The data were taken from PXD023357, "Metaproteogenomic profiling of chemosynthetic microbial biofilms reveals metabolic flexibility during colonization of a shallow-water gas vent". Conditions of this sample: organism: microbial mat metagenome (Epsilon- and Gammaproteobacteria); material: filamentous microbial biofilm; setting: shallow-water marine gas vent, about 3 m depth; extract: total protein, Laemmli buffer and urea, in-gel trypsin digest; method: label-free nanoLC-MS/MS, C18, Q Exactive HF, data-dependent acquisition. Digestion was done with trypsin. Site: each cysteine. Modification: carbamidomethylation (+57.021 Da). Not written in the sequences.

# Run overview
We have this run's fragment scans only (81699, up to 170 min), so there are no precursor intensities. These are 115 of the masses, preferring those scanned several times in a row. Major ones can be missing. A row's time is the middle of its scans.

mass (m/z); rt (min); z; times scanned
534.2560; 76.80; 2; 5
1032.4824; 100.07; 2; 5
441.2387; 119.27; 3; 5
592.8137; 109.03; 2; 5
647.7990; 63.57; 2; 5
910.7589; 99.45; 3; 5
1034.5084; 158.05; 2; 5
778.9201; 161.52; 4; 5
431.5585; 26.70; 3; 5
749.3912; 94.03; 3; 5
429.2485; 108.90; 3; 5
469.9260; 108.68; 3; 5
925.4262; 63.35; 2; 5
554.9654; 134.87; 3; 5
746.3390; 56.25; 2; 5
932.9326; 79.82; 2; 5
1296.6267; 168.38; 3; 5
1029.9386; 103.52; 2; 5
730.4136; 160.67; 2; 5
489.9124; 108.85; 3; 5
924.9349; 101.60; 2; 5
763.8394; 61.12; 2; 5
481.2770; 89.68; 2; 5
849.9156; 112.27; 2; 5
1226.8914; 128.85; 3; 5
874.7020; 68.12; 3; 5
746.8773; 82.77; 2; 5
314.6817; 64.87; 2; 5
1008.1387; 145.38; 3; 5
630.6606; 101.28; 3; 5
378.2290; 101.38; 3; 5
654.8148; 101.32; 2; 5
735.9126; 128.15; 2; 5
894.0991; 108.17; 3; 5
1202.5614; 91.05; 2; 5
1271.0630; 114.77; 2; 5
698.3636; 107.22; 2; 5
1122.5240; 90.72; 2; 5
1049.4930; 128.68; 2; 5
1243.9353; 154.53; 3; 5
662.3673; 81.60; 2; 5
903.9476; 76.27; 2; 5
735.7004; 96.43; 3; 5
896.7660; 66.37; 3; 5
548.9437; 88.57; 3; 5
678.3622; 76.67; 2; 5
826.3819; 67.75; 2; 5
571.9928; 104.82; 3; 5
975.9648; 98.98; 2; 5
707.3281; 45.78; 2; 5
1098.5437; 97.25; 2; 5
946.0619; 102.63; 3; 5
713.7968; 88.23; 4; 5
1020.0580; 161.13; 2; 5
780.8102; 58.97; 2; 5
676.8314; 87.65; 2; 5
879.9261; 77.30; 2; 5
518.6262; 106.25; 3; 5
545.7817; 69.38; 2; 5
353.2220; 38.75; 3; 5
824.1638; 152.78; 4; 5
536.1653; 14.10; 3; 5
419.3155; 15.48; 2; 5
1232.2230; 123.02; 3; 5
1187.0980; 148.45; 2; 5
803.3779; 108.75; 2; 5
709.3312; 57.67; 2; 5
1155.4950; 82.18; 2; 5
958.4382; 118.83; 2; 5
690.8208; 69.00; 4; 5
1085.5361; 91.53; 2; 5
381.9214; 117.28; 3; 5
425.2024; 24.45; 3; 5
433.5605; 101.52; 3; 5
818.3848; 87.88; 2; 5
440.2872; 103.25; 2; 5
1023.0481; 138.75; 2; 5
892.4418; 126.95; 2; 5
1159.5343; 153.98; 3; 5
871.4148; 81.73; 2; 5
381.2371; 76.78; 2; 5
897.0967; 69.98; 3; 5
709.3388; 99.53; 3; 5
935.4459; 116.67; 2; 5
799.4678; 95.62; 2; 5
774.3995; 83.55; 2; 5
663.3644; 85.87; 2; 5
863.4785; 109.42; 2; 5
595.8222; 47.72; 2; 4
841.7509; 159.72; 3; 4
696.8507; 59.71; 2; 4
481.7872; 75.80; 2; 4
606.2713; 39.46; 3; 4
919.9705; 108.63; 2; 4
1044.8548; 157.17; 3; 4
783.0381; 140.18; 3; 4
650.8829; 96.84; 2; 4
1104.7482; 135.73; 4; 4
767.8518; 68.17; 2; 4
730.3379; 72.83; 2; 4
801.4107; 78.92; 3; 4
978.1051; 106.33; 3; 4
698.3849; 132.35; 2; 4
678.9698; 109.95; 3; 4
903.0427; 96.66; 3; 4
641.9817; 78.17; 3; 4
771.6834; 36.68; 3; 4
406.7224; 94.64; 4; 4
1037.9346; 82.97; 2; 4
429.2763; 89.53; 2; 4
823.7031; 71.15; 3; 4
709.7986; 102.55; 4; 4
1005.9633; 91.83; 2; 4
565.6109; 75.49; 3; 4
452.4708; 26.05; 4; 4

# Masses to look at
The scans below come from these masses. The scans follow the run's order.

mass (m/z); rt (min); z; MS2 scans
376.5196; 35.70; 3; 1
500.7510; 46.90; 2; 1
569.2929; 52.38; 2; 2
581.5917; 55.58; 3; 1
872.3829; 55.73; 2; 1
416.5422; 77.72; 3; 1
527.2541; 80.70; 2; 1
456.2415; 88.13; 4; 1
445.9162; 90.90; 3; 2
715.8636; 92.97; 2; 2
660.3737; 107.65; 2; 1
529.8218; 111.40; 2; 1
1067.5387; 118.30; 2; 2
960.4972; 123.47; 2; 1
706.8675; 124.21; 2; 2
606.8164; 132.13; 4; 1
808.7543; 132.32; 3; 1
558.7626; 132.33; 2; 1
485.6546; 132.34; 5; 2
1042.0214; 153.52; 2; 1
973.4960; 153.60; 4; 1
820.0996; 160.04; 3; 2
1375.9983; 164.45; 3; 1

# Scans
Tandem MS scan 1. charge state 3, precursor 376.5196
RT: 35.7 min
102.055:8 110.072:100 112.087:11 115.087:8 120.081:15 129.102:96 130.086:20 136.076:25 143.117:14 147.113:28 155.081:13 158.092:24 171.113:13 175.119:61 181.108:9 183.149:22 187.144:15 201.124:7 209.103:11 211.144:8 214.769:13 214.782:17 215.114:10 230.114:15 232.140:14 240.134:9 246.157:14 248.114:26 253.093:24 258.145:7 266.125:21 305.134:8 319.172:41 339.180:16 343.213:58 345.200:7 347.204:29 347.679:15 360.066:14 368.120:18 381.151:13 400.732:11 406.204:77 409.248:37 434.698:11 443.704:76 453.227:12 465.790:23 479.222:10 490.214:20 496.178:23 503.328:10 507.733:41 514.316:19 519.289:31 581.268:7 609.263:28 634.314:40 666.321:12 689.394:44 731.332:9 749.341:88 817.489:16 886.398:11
First choice: IGAHDDLSSGR [99%]
Fragment assignments: 110.072 imm. H | 112.087 imm. R-NH3 | 143.117 a2 | 158.092 y1-NH3 | 171.113 b2 | 175.119 y1 | 181.108 AH-CO internal | 201.124 LS internal | 209.103 AH internal | 215.114 y2-NH3 | 232.140 y2 | 253.093 HD internal | 266.125 GAH internal | 305.134 b6^2+ | 319.172 y3 | 368.120 HDD internal | 381.151 GAHD internal | 406.204 y4 | 434.698 y8-H2O^2+ | 443.704 y8^2+ | 479.222 y9^2+ | 507.733 y10^2+ | 519.289 y5 | 581.268 a6 | 609.263 b6 | 634.314 y6 | 731.332 y7-H2O | 749.341 y7 | 886.398 y8

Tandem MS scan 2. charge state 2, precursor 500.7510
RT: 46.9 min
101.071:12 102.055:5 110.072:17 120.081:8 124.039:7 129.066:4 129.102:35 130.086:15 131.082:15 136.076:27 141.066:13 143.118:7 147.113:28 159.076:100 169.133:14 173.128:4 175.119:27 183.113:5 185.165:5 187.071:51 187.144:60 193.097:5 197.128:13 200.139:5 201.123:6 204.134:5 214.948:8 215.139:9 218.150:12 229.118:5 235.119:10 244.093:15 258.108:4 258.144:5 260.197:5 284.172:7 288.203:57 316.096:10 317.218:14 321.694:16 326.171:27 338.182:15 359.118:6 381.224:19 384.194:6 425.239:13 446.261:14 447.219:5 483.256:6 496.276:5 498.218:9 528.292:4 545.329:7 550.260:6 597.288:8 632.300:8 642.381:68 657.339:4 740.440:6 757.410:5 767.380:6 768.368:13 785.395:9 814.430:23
First choice: DAGDPVEVAK [99%]
Fragment assignments: 102.055 imm. E | 129.102 y1-H2O | 130.086 y1-NH3 | 147.113 y1 | 159.076 a2 | 187.071 b2 | 200.139 y2-H2O | 201.123 y2-NH3 | 218.150 y2 | 244.093 b3 | 317.218 y3 | 321.694 y6^2+ | 326.171 PVE internal | 359.118 b4 | 425.239 PVEV internal | 446.261 y4 | 496.276 PVEVA internal | 545.329 y5 | 642.381 y6 | 757.410 y7 | 814.430 y8

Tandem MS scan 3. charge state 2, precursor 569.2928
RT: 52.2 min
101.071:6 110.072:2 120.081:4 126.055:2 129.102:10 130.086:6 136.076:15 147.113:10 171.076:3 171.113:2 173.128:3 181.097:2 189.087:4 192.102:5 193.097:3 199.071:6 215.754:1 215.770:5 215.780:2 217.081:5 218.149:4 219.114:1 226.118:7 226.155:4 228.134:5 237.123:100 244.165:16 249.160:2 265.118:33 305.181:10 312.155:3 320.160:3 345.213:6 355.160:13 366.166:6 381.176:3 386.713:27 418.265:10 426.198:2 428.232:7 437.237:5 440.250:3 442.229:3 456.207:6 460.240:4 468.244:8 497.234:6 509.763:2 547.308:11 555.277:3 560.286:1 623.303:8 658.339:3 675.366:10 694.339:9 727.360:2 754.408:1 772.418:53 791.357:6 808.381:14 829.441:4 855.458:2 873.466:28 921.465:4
First choice: TYTPQEISAK [99%]
Fragment assignments: 101.071 imm. Q | 129.102 y1-H2O | 130.086 y1-NH3 | 136.076 imm. Y | 147.113 y1 | 218.149 y2 | 226.118 PQ internal | 237.123 a2 | 265.118 b2 | 305.181 y3 | 355.160 PQE internal | 366.166 b3 | 386.713 y7^2+ | 418.265 y4 | 428.232 y8-H2O^2+ | 437.237 y8^2+ | 456.207 TPQE internal | 468.244 PQEI internal | 509.763 y9-H2O^2+ | 547.308 y5 | 555.277 PQEIS internal | 560.286 precursor-H2O^2+ | 658.339 y6-NH3 | 675.366 y6 | 754.408 y7-H2O | 772.418 y7 | 855.458 y8-H2O | 873.466 y8

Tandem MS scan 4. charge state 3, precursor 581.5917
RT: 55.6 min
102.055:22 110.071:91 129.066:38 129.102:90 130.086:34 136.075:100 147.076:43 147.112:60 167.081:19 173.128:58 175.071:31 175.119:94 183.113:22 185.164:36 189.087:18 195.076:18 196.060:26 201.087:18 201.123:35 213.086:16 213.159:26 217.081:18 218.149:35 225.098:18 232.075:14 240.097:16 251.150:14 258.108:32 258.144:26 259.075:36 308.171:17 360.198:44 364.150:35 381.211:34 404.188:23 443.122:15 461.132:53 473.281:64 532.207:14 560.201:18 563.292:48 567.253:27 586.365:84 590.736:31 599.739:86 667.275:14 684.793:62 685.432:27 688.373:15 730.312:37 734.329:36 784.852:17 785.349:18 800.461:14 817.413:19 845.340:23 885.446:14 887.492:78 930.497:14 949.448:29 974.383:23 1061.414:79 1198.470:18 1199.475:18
First choice: SSTVGLHSEDYYNDR [99%]
Fragment assignments: 102.055 imm. E | 110.071 imm. H | 136.075 imm. Y | 147.076 a2 | 175.071 b2 | 175.119 y1 | 258.108 b3-H2O | 258.144 TVG internal | 308.171 GLH internal | 404.188 y3 | 567.253 y4 | 590.736 y9-H2O^2+ | 599.739 y9^2+ | 684.793 y11^2+ | 730.312 y5 | 734.329 y12^2+ | 784.852 y13^2+ | 785.349 y13^2+ isotope | 845.340 y6 | 974.383 y7 | 1061.414 y8 | 1198.470 y9 | 1199.475 y9 isotope

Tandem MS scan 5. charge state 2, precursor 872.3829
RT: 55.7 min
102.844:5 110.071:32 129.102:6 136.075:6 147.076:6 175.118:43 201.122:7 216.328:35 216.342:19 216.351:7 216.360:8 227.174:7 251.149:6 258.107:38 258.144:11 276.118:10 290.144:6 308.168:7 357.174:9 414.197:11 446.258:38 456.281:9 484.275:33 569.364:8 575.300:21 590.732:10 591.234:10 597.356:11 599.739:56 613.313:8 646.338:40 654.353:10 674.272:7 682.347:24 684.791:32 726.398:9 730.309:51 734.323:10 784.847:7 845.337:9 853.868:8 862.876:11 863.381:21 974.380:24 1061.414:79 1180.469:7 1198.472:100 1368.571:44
First choice: SSTVGLHSEDYYNDR at M+1 [99%]
Fragment assignments: 110.071 imm. H | 136.075 imm. Y | 147.076 a2 | 175.118 y1 | 201.122 TV internal | 251.149 LH internal | 258.107 b3-H2O | 258.144 TVG internal | 276.118 b3 | 290.144 y2 | 308.168 GLH internal | 357.174 b4-H2O | 414.197 b5-H2O | 590.732 y9-H2O^2+ | 591.234 y9-H2O^2+ isotope | 599.739 y9^2+ | 654.353 a7 | 682.347 b7 | 684.791 y11^2+ | 730.309 y5 | 734.323 y12^2+ | 784.847 y13^2+ | 845.337 y6 | 862.876 precursor-H2O^2+ | 863.381 precursor-H2O^2+ isotope | 974.380 y7 | 1061.414 y8 | 1180.469 y9-H2O | 1198.472 y9 | 1368.571 y11

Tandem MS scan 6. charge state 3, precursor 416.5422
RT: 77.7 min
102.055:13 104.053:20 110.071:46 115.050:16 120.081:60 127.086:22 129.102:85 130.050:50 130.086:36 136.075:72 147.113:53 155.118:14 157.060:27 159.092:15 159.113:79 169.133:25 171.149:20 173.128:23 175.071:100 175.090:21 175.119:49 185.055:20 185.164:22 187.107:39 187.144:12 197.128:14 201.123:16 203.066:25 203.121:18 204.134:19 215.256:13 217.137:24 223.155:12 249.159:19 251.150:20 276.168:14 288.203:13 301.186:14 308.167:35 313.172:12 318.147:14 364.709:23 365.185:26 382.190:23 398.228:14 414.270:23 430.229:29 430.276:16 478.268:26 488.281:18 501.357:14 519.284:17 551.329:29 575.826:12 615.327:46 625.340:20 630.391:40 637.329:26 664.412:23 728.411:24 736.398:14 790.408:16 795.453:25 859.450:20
First choice: DSSVMLHLAM(ox)K [99%]
Fragment assignments: 104.053 imm. M | 110.071 imm. H | 129.102 y1-H2O | 130.086 y1-NH3 | 147.113 y1 | 175.071 a2 | 185.055 b2-H2O | 203.066 b2 | 276.168 y5-CH4SO^2+ | 301.186 y3-CH4SO | 308.167 y5^2+ | 318.147 SVM internal | 364.709 y6^2+ | 365.185 y3 | 382.190 MLH internal | 398.228 y7-CH4SO^2+ | 414.270 y4-CH4SO | 430.229 y7^2+ | 478.268 y4 | 551.329 y5-CH4SO | 615.327 y5 | 664.412 y6-CH4SO | 728.411 y6 | 795.453 y7-CH4SO | 859.450 y7

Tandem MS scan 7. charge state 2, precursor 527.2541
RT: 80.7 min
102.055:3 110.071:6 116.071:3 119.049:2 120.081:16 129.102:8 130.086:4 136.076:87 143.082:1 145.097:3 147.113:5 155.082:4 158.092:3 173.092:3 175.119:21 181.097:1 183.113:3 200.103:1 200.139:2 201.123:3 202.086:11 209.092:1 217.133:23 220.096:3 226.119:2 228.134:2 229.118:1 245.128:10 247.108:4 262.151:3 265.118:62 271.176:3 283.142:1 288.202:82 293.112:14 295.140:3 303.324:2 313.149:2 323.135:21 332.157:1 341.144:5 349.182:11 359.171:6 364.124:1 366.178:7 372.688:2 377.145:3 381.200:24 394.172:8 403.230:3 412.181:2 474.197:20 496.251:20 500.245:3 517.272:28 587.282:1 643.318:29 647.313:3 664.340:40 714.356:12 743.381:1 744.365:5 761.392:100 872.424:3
First choice: YEPFNDIR [98%]
Fragment assignments: 102.055 imm. E | 120.081 imm. F | 136.076 imm. Y | 158.092 y1-NH3 | 175.119 y1 | 201.123 DI-CO internal | 217.133 PF-CO internal | 229.118 DI internal | 245.128 PF internal | 265.118 a2 | 271.176 y2-NH3 | 288.202 y2 | 293.112 b2 | 359.171 PFN internal | 372.688 y6-NH3^2+ | 377.145 FND internal | 381.200 y6^2+ | 403.230 y3 | 474.197 PFND internal | 500.245 y4-NH3 | 517.272 y4 | 587.282 PFNDI internal | 647.313 y5-NH3 | 664.340 y5 | 743.381 y6-H2O | 744.365 y6-NH3 | 761.392 y6 | 872.424 y7-H2O

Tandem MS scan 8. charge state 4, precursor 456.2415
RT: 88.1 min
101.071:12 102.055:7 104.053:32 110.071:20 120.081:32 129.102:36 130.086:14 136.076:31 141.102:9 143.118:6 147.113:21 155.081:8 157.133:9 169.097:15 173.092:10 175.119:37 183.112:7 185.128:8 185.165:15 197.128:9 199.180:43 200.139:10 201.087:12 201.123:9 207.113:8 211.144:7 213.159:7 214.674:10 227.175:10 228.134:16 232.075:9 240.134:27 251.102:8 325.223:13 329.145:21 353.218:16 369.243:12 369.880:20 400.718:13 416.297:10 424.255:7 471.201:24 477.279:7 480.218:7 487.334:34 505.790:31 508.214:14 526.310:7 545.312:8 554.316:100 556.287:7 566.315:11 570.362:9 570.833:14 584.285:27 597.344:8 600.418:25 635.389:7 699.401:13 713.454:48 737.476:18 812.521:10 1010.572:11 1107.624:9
First choice: ACPAALMPGSEHLALKR [99%]
Fragment assignments: 102.055 imm. E | 104.053 imm. M | 110.071 imm. H | 141.102 PA-CO internal | 155.081 PG internal | 157.133 AL-CO internal | 169.097 PA internal | 175.119 y1 | 185.128 AL internal | 200.139 y3-NH3^2+ | 232.075 b2 | 240.134 PAA internal | 353.218 PAAL internal | 369.243 y6^2+ | 369.880 y10^3+ | 416.297 y3 | 471.201 b5 | 477.279 y8^2+ | 487.334 y4 | 505.790 y9^2+ | 508.214 PGSEH internal | 545.312 y10-H2O^2+ | 554.316 y10^2+ | 556.287 a6 | 584.285 b6 | 600.418 y5 | 737.476 y6 | 1010.572 y9 | 1107.624 y10

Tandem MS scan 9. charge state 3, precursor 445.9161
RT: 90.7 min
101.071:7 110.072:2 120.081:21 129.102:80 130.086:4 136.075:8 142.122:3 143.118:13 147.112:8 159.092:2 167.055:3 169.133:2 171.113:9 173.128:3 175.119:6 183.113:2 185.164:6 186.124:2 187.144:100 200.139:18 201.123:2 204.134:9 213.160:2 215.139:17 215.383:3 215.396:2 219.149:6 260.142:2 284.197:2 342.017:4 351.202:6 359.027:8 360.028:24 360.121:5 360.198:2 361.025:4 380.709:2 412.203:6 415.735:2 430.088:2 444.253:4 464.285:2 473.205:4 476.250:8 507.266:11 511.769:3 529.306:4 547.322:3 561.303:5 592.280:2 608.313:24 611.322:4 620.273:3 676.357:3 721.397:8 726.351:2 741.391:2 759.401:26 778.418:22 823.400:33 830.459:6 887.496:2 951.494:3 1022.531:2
First choice: TLVAKPDM(ox)LFGK [99%]
Fragment assignments: 120.081 imm. F | 129.102 y1-H2O | 130.086 y1-NH3 | 147.112 y1 | 186.124 y2-H2O | 187.144 a2 | 204.134 y2 | 215.139 b2 | 284.197 LVA internal | 351.202 y3 | 360.121 PDM(ox) internal | 412.203 y7^2+ | 444.253 y8-CH4SO^2+ | 464.285 y4 | 473.205 PDM(ox)L internal | 476.250 y8^2+ | 511.769 y9^2+ | 529.306 y10-CH4SO^2+ | 547.322 y5-CH4SO | 561.303 y10^2+ | 611.322 y5 | 620.273 PDM(ox)LF internal | 726.351 y6 | 759.401 y7-CH4SO | 823.400 y7 | 887.496 y8-CH4SO | 951.494 y8 | 1022.531 y9

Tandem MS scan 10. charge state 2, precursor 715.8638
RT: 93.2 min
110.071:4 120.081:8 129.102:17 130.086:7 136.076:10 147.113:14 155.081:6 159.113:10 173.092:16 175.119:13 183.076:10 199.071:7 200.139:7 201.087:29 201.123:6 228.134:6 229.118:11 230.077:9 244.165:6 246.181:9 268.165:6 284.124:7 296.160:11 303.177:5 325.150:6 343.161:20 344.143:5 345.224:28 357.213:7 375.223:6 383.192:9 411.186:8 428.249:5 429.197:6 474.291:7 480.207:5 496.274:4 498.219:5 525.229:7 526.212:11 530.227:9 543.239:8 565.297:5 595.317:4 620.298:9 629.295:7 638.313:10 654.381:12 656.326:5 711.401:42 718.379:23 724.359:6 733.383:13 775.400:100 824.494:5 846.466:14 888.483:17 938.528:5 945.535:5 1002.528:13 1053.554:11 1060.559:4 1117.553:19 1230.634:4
First choice: EALENVGPM(ox)VEVK [99%]
Fragment assignments: 129.102 y1-H2O | 130.086 y1-NH3 | 147.113 y1 | 173.092 a2 | 183.076 b2-H2O | 201.087 b2 | 246.181 y2 | 296.160 b3-H2O | 325.150 ENV-H2O internal | 343.161 ENV internal | 357.213 y3-H2O | 375.223 y3 | 474.291 y4 | 638.313 b6-H2O | 654.381 y6-CH4SO | 656.326 b6 | 711.401 y7-CH4SO | 718.379 y6 | 775.400 y7 | 1053.554 y10-CH4SO | 1117.553 y10 | 1230.634 y11

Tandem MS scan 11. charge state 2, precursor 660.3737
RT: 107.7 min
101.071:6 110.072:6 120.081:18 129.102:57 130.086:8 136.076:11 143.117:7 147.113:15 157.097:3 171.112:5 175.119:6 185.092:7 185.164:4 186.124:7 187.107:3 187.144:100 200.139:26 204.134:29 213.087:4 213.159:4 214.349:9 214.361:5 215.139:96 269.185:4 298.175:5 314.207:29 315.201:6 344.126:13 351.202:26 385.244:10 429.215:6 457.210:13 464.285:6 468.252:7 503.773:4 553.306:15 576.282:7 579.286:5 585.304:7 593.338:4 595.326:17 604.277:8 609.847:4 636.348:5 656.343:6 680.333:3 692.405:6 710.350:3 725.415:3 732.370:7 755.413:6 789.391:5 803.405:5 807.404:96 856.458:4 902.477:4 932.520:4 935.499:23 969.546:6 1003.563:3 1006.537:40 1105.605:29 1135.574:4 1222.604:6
Against scan 9, this peptide measures about 15.99 Da lighter. Recurring here: scan 9's b2, y1, y2, y3 and y4. Moved by the same mass, divided by the ion's charge: that scan's y5 to 595.326, y6 to 710.350, y7 to 807.404, y8 to 935.499, y8^2+ to 468.252.
First choice: TLVAKPDMLFGK [99%]
Fragment assignments: 120.081 imm. F | 129.102 y1-H2O | 130.086 y1-NH3 | 143.117 VA-CO internal | 147.113 y1 | 171.112 VA internal | 185.092 PD-CO internal | 185.164 LV-CO internal | 186.124 y2-H2O | 187.107 y2-NH3 | 187.144 a2 | 200.139 AK internal | 204.134 y2 | 213.087 PD internal | 213.159 LV internal | 215.139 b2 | 314.207 b3 | 344.126 PDM internal | 351.202 y3 | 385.244 b4 | 457.210 PDML internal | 464.285 y4 | 468.252 y8^2+ | 503.773 y9^2+ | 553.306 y10^2+ | 595.326 y5 | 604.277 PDMLF internal | 609.847 y11^2+ | 710.350 y6 | 725.415 b7 | 789.391 y7-H2O | 807.404 y7 | 856.458 b8 | 935.499 y8 | 969.546 b9 | 1006.537 y9 | 1105.605 y10

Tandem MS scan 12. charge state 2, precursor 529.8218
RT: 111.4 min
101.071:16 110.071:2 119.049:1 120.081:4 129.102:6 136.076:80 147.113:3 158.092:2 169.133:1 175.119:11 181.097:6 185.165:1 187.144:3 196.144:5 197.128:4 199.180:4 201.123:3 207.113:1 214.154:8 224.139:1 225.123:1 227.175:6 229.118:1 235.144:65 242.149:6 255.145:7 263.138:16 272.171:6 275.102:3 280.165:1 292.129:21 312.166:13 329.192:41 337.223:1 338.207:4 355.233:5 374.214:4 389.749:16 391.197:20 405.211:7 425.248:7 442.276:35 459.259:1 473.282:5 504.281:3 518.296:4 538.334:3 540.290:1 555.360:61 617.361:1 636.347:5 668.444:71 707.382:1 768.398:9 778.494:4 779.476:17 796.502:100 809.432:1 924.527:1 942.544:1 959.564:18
First choice: unassigned

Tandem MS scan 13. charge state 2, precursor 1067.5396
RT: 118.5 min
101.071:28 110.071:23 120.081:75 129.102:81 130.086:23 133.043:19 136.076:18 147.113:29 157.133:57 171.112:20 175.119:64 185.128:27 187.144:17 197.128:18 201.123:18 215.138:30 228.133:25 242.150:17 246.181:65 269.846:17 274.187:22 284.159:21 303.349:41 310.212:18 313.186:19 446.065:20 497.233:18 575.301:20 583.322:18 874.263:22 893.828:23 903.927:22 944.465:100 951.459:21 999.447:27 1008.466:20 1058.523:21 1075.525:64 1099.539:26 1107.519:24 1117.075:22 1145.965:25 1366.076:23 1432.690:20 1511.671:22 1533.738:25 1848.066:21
First choice: unknown

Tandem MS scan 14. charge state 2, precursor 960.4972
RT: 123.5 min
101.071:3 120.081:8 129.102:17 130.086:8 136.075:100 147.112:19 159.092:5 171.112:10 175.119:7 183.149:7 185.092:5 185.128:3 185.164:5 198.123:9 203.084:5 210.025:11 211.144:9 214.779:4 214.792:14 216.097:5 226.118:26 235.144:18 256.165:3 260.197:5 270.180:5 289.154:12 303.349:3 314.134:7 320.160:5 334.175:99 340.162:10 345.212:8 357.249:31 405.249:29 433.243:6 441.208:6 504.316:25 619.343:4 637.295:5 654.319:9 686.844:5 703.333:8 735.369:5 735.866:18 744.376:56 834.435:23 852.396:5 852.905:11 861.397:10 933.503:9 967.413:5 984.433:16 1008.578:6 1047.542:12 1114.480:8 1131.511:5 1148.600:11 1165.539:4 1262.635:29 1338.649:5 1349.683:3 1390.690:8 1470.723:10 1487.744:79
First choice: IGYVPQNTNVNTDFPIK [99%]
Fragment assignments: 101.071 imm. Q | 120.081 imm. F | 129.102 y1-H2O | 130.086 y1-NH3 | 136.075 imm. Y | 147.112 y1 | 171.112 b2 | 183.149 PI-CO internal | 198.123 PQ-CO internal | 211.144 PI internal | 216.097 NT internal | 226.118 PQ internal | 260.197 y2 | 320.160 GYV internal | 334.175 b3 | 340.162 PQN internal | 357.249 y3 | 405.249 a4 | 433.243 b4 | 441.208 PQNT internal | 504.316 y4 | 619.343 y5 | 654.319 PQNTNV internal | 686.844 y12-H2O^2+ | 735.369 y13-H2O^2+ | 735.866 y13-NH3^2+ | 744.376 y13^2+ | 834.435 y7 | 933.503 y8 | 1047.542 y9 | 1148.600 y10 | 1262.635 y11 | 1390.690 y12 | 1470.723 y13-NH3 | 1487.744 y13

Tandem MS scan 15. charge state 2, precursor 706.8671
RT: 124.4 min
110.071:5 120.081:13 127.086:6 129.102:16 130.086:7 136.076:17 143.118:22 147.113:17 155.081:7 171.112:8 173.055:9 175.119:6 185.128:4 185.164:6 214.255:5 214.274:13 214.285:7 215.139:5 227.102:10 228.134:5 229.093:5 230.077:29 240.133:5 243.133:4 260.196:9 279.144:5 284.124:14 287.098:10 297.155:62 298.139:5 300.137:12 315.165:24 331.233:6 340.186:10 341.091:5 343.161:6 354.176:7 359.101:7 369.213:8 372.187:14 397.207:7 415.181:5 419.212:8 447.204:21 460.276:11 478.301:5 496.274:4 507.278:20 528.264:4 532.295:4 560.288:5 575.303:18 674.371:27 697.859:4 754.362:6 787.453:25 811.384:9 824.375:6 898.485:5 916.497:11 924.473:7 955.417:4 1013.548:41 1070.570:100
First choice: GDGIGPEIIDEAVK [99%]
Fragment assignments: 129.102 y1-H2O | 130.086 y1-NH3 | 147.113 y1 | 173.055 b2 | 228.134 GIG internal | 230.077 b3 | 284.124 GPE internal | 315.165 a4 | 340.186 PEI internal | 343.161 b4 | 397.207 IGPE internal | 415.181 DEAV internal | 507.278 y9^2+ | 674.371 y6 | 697.859 precursor-H2O^2+ | 787.453 y7 | 898.485 y8-H2O | 916.497 y8 | 1013.548 y9 | 1070.570 y10

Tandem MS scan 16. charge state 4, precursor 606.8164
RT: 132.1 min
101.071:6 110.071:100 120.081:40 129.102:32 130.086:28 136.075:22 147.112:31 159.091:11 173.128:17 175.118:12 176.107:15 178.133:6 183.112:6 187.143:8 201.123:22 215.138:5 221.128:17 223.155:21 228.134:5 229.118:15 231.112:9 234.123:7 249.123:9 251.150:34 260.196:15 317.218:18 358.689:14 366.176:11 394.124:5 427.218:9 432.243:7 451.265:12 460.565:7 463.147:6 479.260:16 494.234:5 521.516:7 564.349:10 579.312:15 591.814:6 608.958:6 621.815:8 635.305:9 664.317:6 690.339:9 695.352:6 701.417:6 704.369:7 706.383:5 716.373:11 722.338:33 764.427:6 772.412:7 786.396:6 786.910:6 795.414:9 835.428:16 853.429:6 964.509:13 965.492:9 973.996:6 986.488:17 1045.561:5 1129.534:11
First choice: IDIHINEPLHLFEHHFDGIK [90%]; or IDLHINEPLHLFEHHFDGIK [5%]
Fragment assignments under the best match: 110.071 imm. H | 120.081 imm. F | 129.102 y1-H2O | 130.086 y1-NH3 | 147.112 y1 | 201.123 a2 | 223.155 IH-CO internal | 228.134 IN internal | 229.118 b2 | 251.150 IH internal | 260.196 y2 | 317.218 y3 | 358.689 y6^2+ | 366.176 DIH internal | 427.218 y7^2+ | 432.243 y4 | 451.265 a4 | 460.565 y11^3+ | 479.260 b4 | 494.234 HINE internal | 521.516 y17^4+ | 579.312 y5 | 591.814 b10^2+ | 621.815 y10^2+ | 690.339 y11^2+ | 706.383 b6 | 716.373 y6 | 795.414 y13^2+ | 835.428 b7 | 853.429 y7 | 1045.561 b9 | 1129.534 y9

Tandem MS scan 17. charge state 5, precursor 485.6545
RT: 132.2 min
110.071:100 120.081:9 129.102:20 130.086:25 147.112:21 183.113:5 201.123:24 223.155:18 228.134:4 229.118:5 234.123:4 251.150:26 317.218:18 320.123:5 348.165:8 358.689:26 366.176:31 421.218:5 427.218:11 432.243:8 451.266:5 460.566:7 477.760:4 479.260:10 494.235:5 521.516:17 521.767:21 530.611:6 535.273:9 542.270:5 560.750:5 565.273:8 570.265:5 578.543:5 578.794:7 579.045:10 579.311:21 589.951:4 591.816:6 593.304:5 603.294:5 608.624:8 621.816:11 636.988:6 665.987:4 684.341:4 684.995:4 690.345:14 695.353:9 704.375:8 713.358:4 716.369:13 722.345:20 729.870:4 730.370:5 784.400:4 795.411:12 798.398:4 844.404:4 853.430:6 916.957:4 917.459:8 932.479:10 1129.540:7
The same neutral mass as scan 16, at another charge and at about the same time. The peaks in common include that scan's y6^2+, y7, y7^2+, y9, y10^2+, y11^2+, y11^3+ and y13^2+.
First choice: IDIHINEPLHLFEHHFDGIK [90%]; or IDLHINEPLHLFEHHFDGIK [5%]
Fragment assignments under the best match: 110.071 imm. H | 120.081 imm. F | 129.102 y1-H2O | 130.086 y1-NH3 | 147.112 y1 | 201.123 a2 | 223.155 IH-CO internal | 228.134 IN internal | 229.118 b2 | 251.150 IH internal | 317.218 y3 | 320.123 FDG internal | 358.689 y6^2+ | 366.176 DIH internal | 427.218 y7^2+ | 432.243 y4 | 451.266 a4 | 460.566 y11^3+ | 479.260 b4 | 494.235 HINE internal | 530.611 y13^3+ | 565.273 y9^2+ | 579.311 y5 | 591.816 b10^2+ | 621.816 y10^2+ | 690.345 y11^2+ | 716.369 y6 | 795.411 y13^2+ | 853.430 y7 | 916.957 y15^2+ | 917.459 y15^2+ isotope | 932.479 b8 | 1129.540 y9

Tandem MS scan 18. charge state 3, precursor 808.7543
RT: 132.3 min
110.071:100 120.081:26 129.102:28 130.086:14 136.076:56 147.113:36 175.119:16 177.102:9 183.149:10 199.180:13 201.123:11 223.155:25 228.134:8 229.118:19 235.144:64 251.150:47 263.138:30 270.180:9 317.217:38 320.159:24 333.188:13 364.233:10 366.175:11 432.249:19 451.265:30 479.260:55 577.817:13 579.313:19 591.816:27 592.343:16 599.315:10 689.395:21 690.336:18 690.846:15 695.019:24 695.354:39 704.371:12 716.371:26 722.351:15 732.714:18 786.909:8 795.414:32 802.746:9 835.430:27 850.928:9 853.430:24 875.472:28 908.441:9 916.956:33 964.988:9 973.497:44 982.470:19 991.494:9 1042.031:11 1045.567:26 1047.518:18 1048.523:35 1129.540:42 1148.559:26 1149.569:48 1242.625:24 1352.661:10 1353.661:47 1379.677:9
The same neutral mass as scan 16, in a different charge state and at about the same time. The peaks in common include that scan's b10^2+, y1, y3, y5, y6, y7, y9 and y13^2+.
First choice: IDIHINEPLHLFEHHFDGIK [90%]; or IDLHINEPLHLFEHHFDGIK [5%]
Fragment assignments under the best match: 110.071 imm. H | 120.081 imm. F | 129.102 y1-H2O | 130.086 y1-NH3 | 147.113 y1 | 201.123 a2 | 223.155 IH-CO internal | 228.134 IN internal | 229.118 b2 | 251.150 IH internal | 317.217 y3 | 364.233 IHI internal | 366.175 DIH internal | 451.265 a4 | 479.260 b4 | 579.313 y5 | 591.816 b10^2+ | 592.343 b5 | 695.019 y17^3+ | 695.354 y17^3+ isotope | 716.371 y6 | 732.714 y18^3+ | 795.414 y13^2+ | 802.746 precursor-H2O^3+ | 835.430 b7 | 850.928 y14-H2O^2+ | 853.430 y7 | 908.441 y15-NH3^2+ | 916.956 y15^2+ | 964.988 y16-NH3^2+ | 973.497 y16^2+ | 982.470 y8 | 1042.031 y17^2+ | 1045.567 b9 | 1129.540 y9 | 1242.625 y10 | 1379.677 y11

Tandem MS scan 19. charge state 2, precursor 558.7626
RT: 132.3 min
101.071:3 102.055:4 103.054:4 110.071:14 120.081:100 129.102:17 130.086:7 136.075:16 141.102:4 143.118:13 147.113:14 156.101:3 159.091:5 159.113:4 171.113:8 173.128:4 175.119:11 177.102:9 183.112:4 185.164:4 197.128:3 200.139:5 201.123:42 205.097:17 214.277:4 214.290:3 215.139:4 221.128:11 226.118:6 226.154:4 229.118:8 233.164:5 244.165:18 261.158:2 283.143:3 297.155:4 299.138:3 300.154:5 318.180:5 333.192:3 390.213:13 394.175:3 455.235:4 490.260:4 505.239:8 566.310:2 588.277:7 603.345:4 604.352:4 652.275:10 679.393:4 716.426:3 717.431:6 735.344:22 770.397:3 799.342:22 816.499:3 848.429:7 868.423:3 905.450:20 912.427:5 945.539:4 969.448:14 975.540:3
First choice: FGLFM(ox)Q(deam)NSR [60%]; or FGLFM(ox)QN(deam)SR [35%]
Fragment assignments under the best match: 120.081 imm. F | 175.119 y1 | 177.102 a2 | 205.097 b2 | 318.180 b3 | 505.239 y4 | 588.277 y5-CH4SO | 652.275 y5 | 735.344 y6-CH4SO | 799.342 y6 | 848.429 y7-CH4SO | 905.450 y8-CH4SO | 912.427 y7 | 969.448 y8

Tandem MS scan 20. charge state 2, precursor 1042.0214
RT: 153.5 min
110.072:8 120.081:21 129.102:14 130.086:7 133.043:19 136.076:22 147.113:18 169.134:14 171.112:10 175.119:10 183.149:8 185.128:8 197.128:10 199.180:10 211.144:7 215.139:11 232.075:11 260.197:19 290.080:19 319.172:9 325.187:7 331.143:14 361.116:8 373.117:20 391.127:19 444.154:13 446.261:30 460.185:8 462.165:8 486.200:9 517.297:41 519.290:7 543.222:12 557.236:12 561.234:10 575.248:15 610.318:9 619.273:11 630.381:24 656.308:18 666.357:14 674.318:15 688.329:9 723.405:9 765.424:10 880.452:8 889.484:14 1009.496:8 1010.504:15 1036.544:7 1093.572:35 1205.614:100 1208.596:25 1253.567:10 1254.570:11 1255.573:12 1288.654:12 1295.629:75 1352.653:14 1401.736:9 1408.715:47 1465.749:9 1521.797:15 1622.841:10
First choice: VACETLLSN(deam)GFCVIAGELK at M+1 [90%]
Fragment assignments: 120.081 imm. F | 129.102 y1-H2O | 130.086 y1-NH3 | 133.043 imm. C(cam) | 147.113 y1 | 171.112 b2 | 185.128 IA internal | 197.128 TL-H2O internal | 215.139 TL internal | 232.075 AC internal | 260.197 y2 | 290.080 CE internal | 331.143 b3 | 361.116 ACE internal | 373.117 CET-H2O internal | 391.127 CET internal | 446.261 y4 | 460.185 b4 | 462.165 ACET internal | 517.297 y5 | 543.222 b5-H2O | 561.234 b5 | 630.381 y6 | 656.308 b6-H2O | 674.318 b6 | 889.484 y8 | 1036.544 y9 | 1093.572 y10 | 1208.596 y11 | 1295.629 y12 | 1408.715 y13 | 1521.797 y14 | 1622.841 y15

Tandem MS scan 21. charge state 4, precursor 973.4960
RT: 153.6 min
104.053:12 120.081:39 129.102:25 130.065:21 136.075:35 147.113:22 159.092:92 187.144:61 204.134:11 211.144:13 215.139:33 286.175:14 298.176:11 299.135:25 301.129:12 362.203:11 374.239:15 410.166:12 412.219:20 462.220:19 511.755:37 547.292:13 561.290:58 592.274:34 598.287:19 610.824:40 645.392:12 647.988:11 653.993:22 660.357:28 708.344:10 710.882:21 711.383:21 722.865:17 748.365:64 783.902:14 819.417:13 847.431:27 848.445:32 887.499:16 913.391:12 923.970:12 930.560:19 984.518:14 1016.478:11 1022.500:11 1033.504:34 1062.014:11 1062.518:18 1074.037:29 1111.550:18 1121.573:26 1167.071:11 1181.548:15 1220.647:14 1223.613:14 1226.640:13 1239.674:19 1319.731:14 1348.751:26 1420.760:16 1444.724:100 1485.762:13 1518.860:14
First choice: KWLGN(deam)GHEVVVVTPNSQWNWIPSNIWVGVGQMEK at M+1 [90%]
Fragment assignments: 104.053 imm. M | 129.102 y1-H2O | 147.113 y1 | 159.092 imm. W | 211.144 IP internal | 298.176 VTP internal | 299.135 PNS internal | 301.129 WN internal | 412.219 VTPN internal | 462.220 b8^2+ | 511.755 b9^2+ | 561.290 b10^2+ | 592.274 y5 | 610.824 b11^2+ | 660.357 b12^2+ | 710.882 b13^2+ | 711.383 b13^2+ isotope | 722.865 y13^2+ | 748.365 y7 | 847.431 y8 | 923.970 b17^2+ | 1016.478 y9-NH3 | 1022.500 b9 | 1033.504 y9 | 1074.037 b19^2+ | 1121.573 b10 | 1167.071 b20^2+ | 1220.647 b11 | 1223.613 b21^2+ | 1420.760 b13 | 1444.724 y13

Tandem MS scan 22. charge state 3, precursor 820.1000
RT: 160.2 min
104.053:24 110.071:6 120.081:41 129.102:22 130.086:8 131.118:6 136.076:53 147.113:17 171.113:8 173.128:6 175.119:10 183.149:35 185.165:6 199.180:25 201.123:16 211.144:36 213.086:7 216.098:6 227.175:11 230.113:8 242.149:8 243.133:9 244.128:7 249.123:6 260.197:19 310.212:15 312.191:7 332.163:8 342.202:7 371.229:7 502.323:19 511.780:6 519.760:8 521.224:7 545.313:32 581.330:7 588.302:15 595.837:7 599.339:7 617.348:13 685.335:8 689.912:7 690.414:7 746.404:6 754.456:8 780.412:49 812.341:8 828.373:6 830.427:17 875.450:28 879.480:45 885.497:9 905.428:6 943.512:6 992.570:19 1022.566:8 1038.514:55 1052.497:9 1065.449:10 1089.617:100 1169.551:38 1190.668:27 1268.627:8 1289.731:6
First choice: LLDKEFEYMVTPLVYDLELK [99%]
Fragment assignments: 104.053 imm. M | 120.081 imm. F | 129.102 y1-H2O | 130.086 y1-NH3 | 136.076 imm. Y | 147.113 y1 | 173.128 VT-CO internal | 183.149 PL-CO internal | 199.180 a2 | 201.123 VT internal | 211.144 PL internal | 227.175 b2 | 243.133 LE internal | 244.128 DK internal | 260.197 y2 | 310.212 PLV internal | 312.191 TPL internal | 332.163 MVT internal | 342.202 b3 | 371.229 y3-H2O | 502.323 y4 | 519.760 b8^2+ | 521.224 YDLE internal | 545.313 y9^2+ | 581.330 b5-H2O | 588.302 PLVYD internal | 595.837 y10^2+ | 599.339 b5 | 617.348 y5 | 685.335 b11^2+ | 746.404 b6 | 780.412 y6 | 875.450 b7 | 879.480 y7 | 992.570 y8 | 1038.514 b8 | 1089.617 y9 | 1169.551 b9 | 1190.668 y10 | 1268.627 b10 | 1289.731 y11

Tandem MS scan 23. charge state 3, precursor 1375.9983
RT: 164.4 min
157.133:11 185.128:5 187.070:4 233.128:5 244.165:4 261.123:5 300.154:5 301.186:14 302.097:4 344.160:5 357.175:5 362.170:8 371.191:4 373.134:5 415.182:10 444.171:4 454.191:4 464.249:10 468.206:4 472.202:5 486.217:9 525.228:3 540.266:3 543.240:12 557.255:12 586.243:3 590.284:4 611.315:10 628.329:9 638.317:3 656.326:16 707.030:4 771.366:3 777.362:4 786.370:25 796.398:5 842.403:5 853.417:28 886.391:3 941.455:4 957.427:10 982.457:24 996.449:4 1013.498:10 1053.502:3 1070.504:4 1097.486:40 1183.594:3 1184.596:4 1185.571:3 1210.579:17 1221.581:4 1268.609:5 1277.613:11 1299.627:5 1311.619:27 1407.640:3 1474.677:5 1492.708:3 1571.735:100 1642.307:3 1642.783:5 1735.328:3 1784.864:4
First choice: AIGEDAVWDLATQGLKDALDEN(deam)NLPYTIDEGGGAFYGPK at M+1 [45%]; or AIGEDAVWDLATQGLKDALDENN(deam)LPYTIDEGGGAFYGPK at M+1 [25%]; or AIGEDAVWDLATQ(deam)GLKDALDENNLPYTIDEGGGAFYGPK at M+1 [15%]
Fragment assignments under the best match: 157.133 a2 | 185.128 b2 | 187.070 GE internal | 233.128 PY-CO internal | 244.165 y2 | 261.123 PY internal | 300.154 IGE internal | 301.186 y3 | 302.097 GED internal | 344.160 PYT-H2O internal | 362.170 PYT internal | 371.191 b4 | 373.134 GEDA internal | 415.182 IGED internal | 464.249 y4 | 468.206 b5-H2O | 472.202 EN(deam)NL internal | 486.217 b5 | 557.255 b6 | 590.284 PYTID internal | 611.315 y5 | 628.329 a7 | 638.317 b7-H2O | 656.326 b7 | 777.362 y15-H2O^2+ | 786.370 y15^2+ | 796.398 y8 | 842.403 b8 | 853.417 y9 | 957.427 b9 | 982.457 y10 | 1070.504 b10 | 1097.486 y11 | 1210.579 y12 | 1268.609 b24-H2O^2+ | 1277.613 b24^2+ | 1311.619 y13 | 1474.677 y14 | 1492.708 y28^2+ | 1571.735 y15 | 1735.328 y32^2+ | 1784.864 y33^2+

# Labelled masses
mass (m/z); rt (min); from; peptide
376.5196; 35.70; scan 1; IGAHDDLSSGR
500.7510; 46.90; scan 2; DAGDPVEVAK
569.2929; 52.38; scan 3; TYTPQEISAK
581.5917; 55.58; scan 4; SSTVGLHSEDYYNDR
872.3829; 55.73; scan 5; SSTVGLHSEDYYNDR at M+1
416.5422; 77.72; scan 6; DSSVMLHLAM(ox)K
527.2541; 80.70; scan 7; YEPFNDIR
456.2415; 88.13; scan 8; ACPAALMPGSEHLALKR
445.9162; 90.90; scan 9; TLVAKPDM(ox)LFGK
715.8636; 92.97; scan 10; EALENVGPM(ox)VEVK
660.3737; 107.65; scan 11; TLVAKPDMLFGK
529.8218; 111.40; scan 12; unknown
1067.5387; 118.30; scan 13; unknown
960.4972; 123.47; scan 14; IGYVPQNTNVNTDFPIK
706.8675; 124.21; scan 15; GDGIGPEIIDEAVK
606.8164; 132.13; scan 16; IDIHINEPLHLFEHHFDGIK
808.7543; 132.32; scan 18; IDIHINEPLHLFEHHFDGIK
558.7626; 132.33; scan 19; FGLFM(ox)Q(deam)NSR (site uncertain)
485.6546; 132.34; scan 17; IDIHINEPLHLFEHHFDGIK
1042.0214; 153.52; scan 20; VACETLLSN(deam)GFCVIAGELK at M+1
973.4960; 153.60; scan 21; KWLGN(deam)GHEVVVVTPNSQWNWIPSNIWVGVGQMEK at M+1
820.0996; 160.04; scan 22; LLDKEFEYMVTPLVYDLELK
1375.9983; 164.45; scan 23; AIGEDAVWDLATQGLKDALDEN(deam)NLPYTIDEGGGAFYGPK at M+1 (uncertain)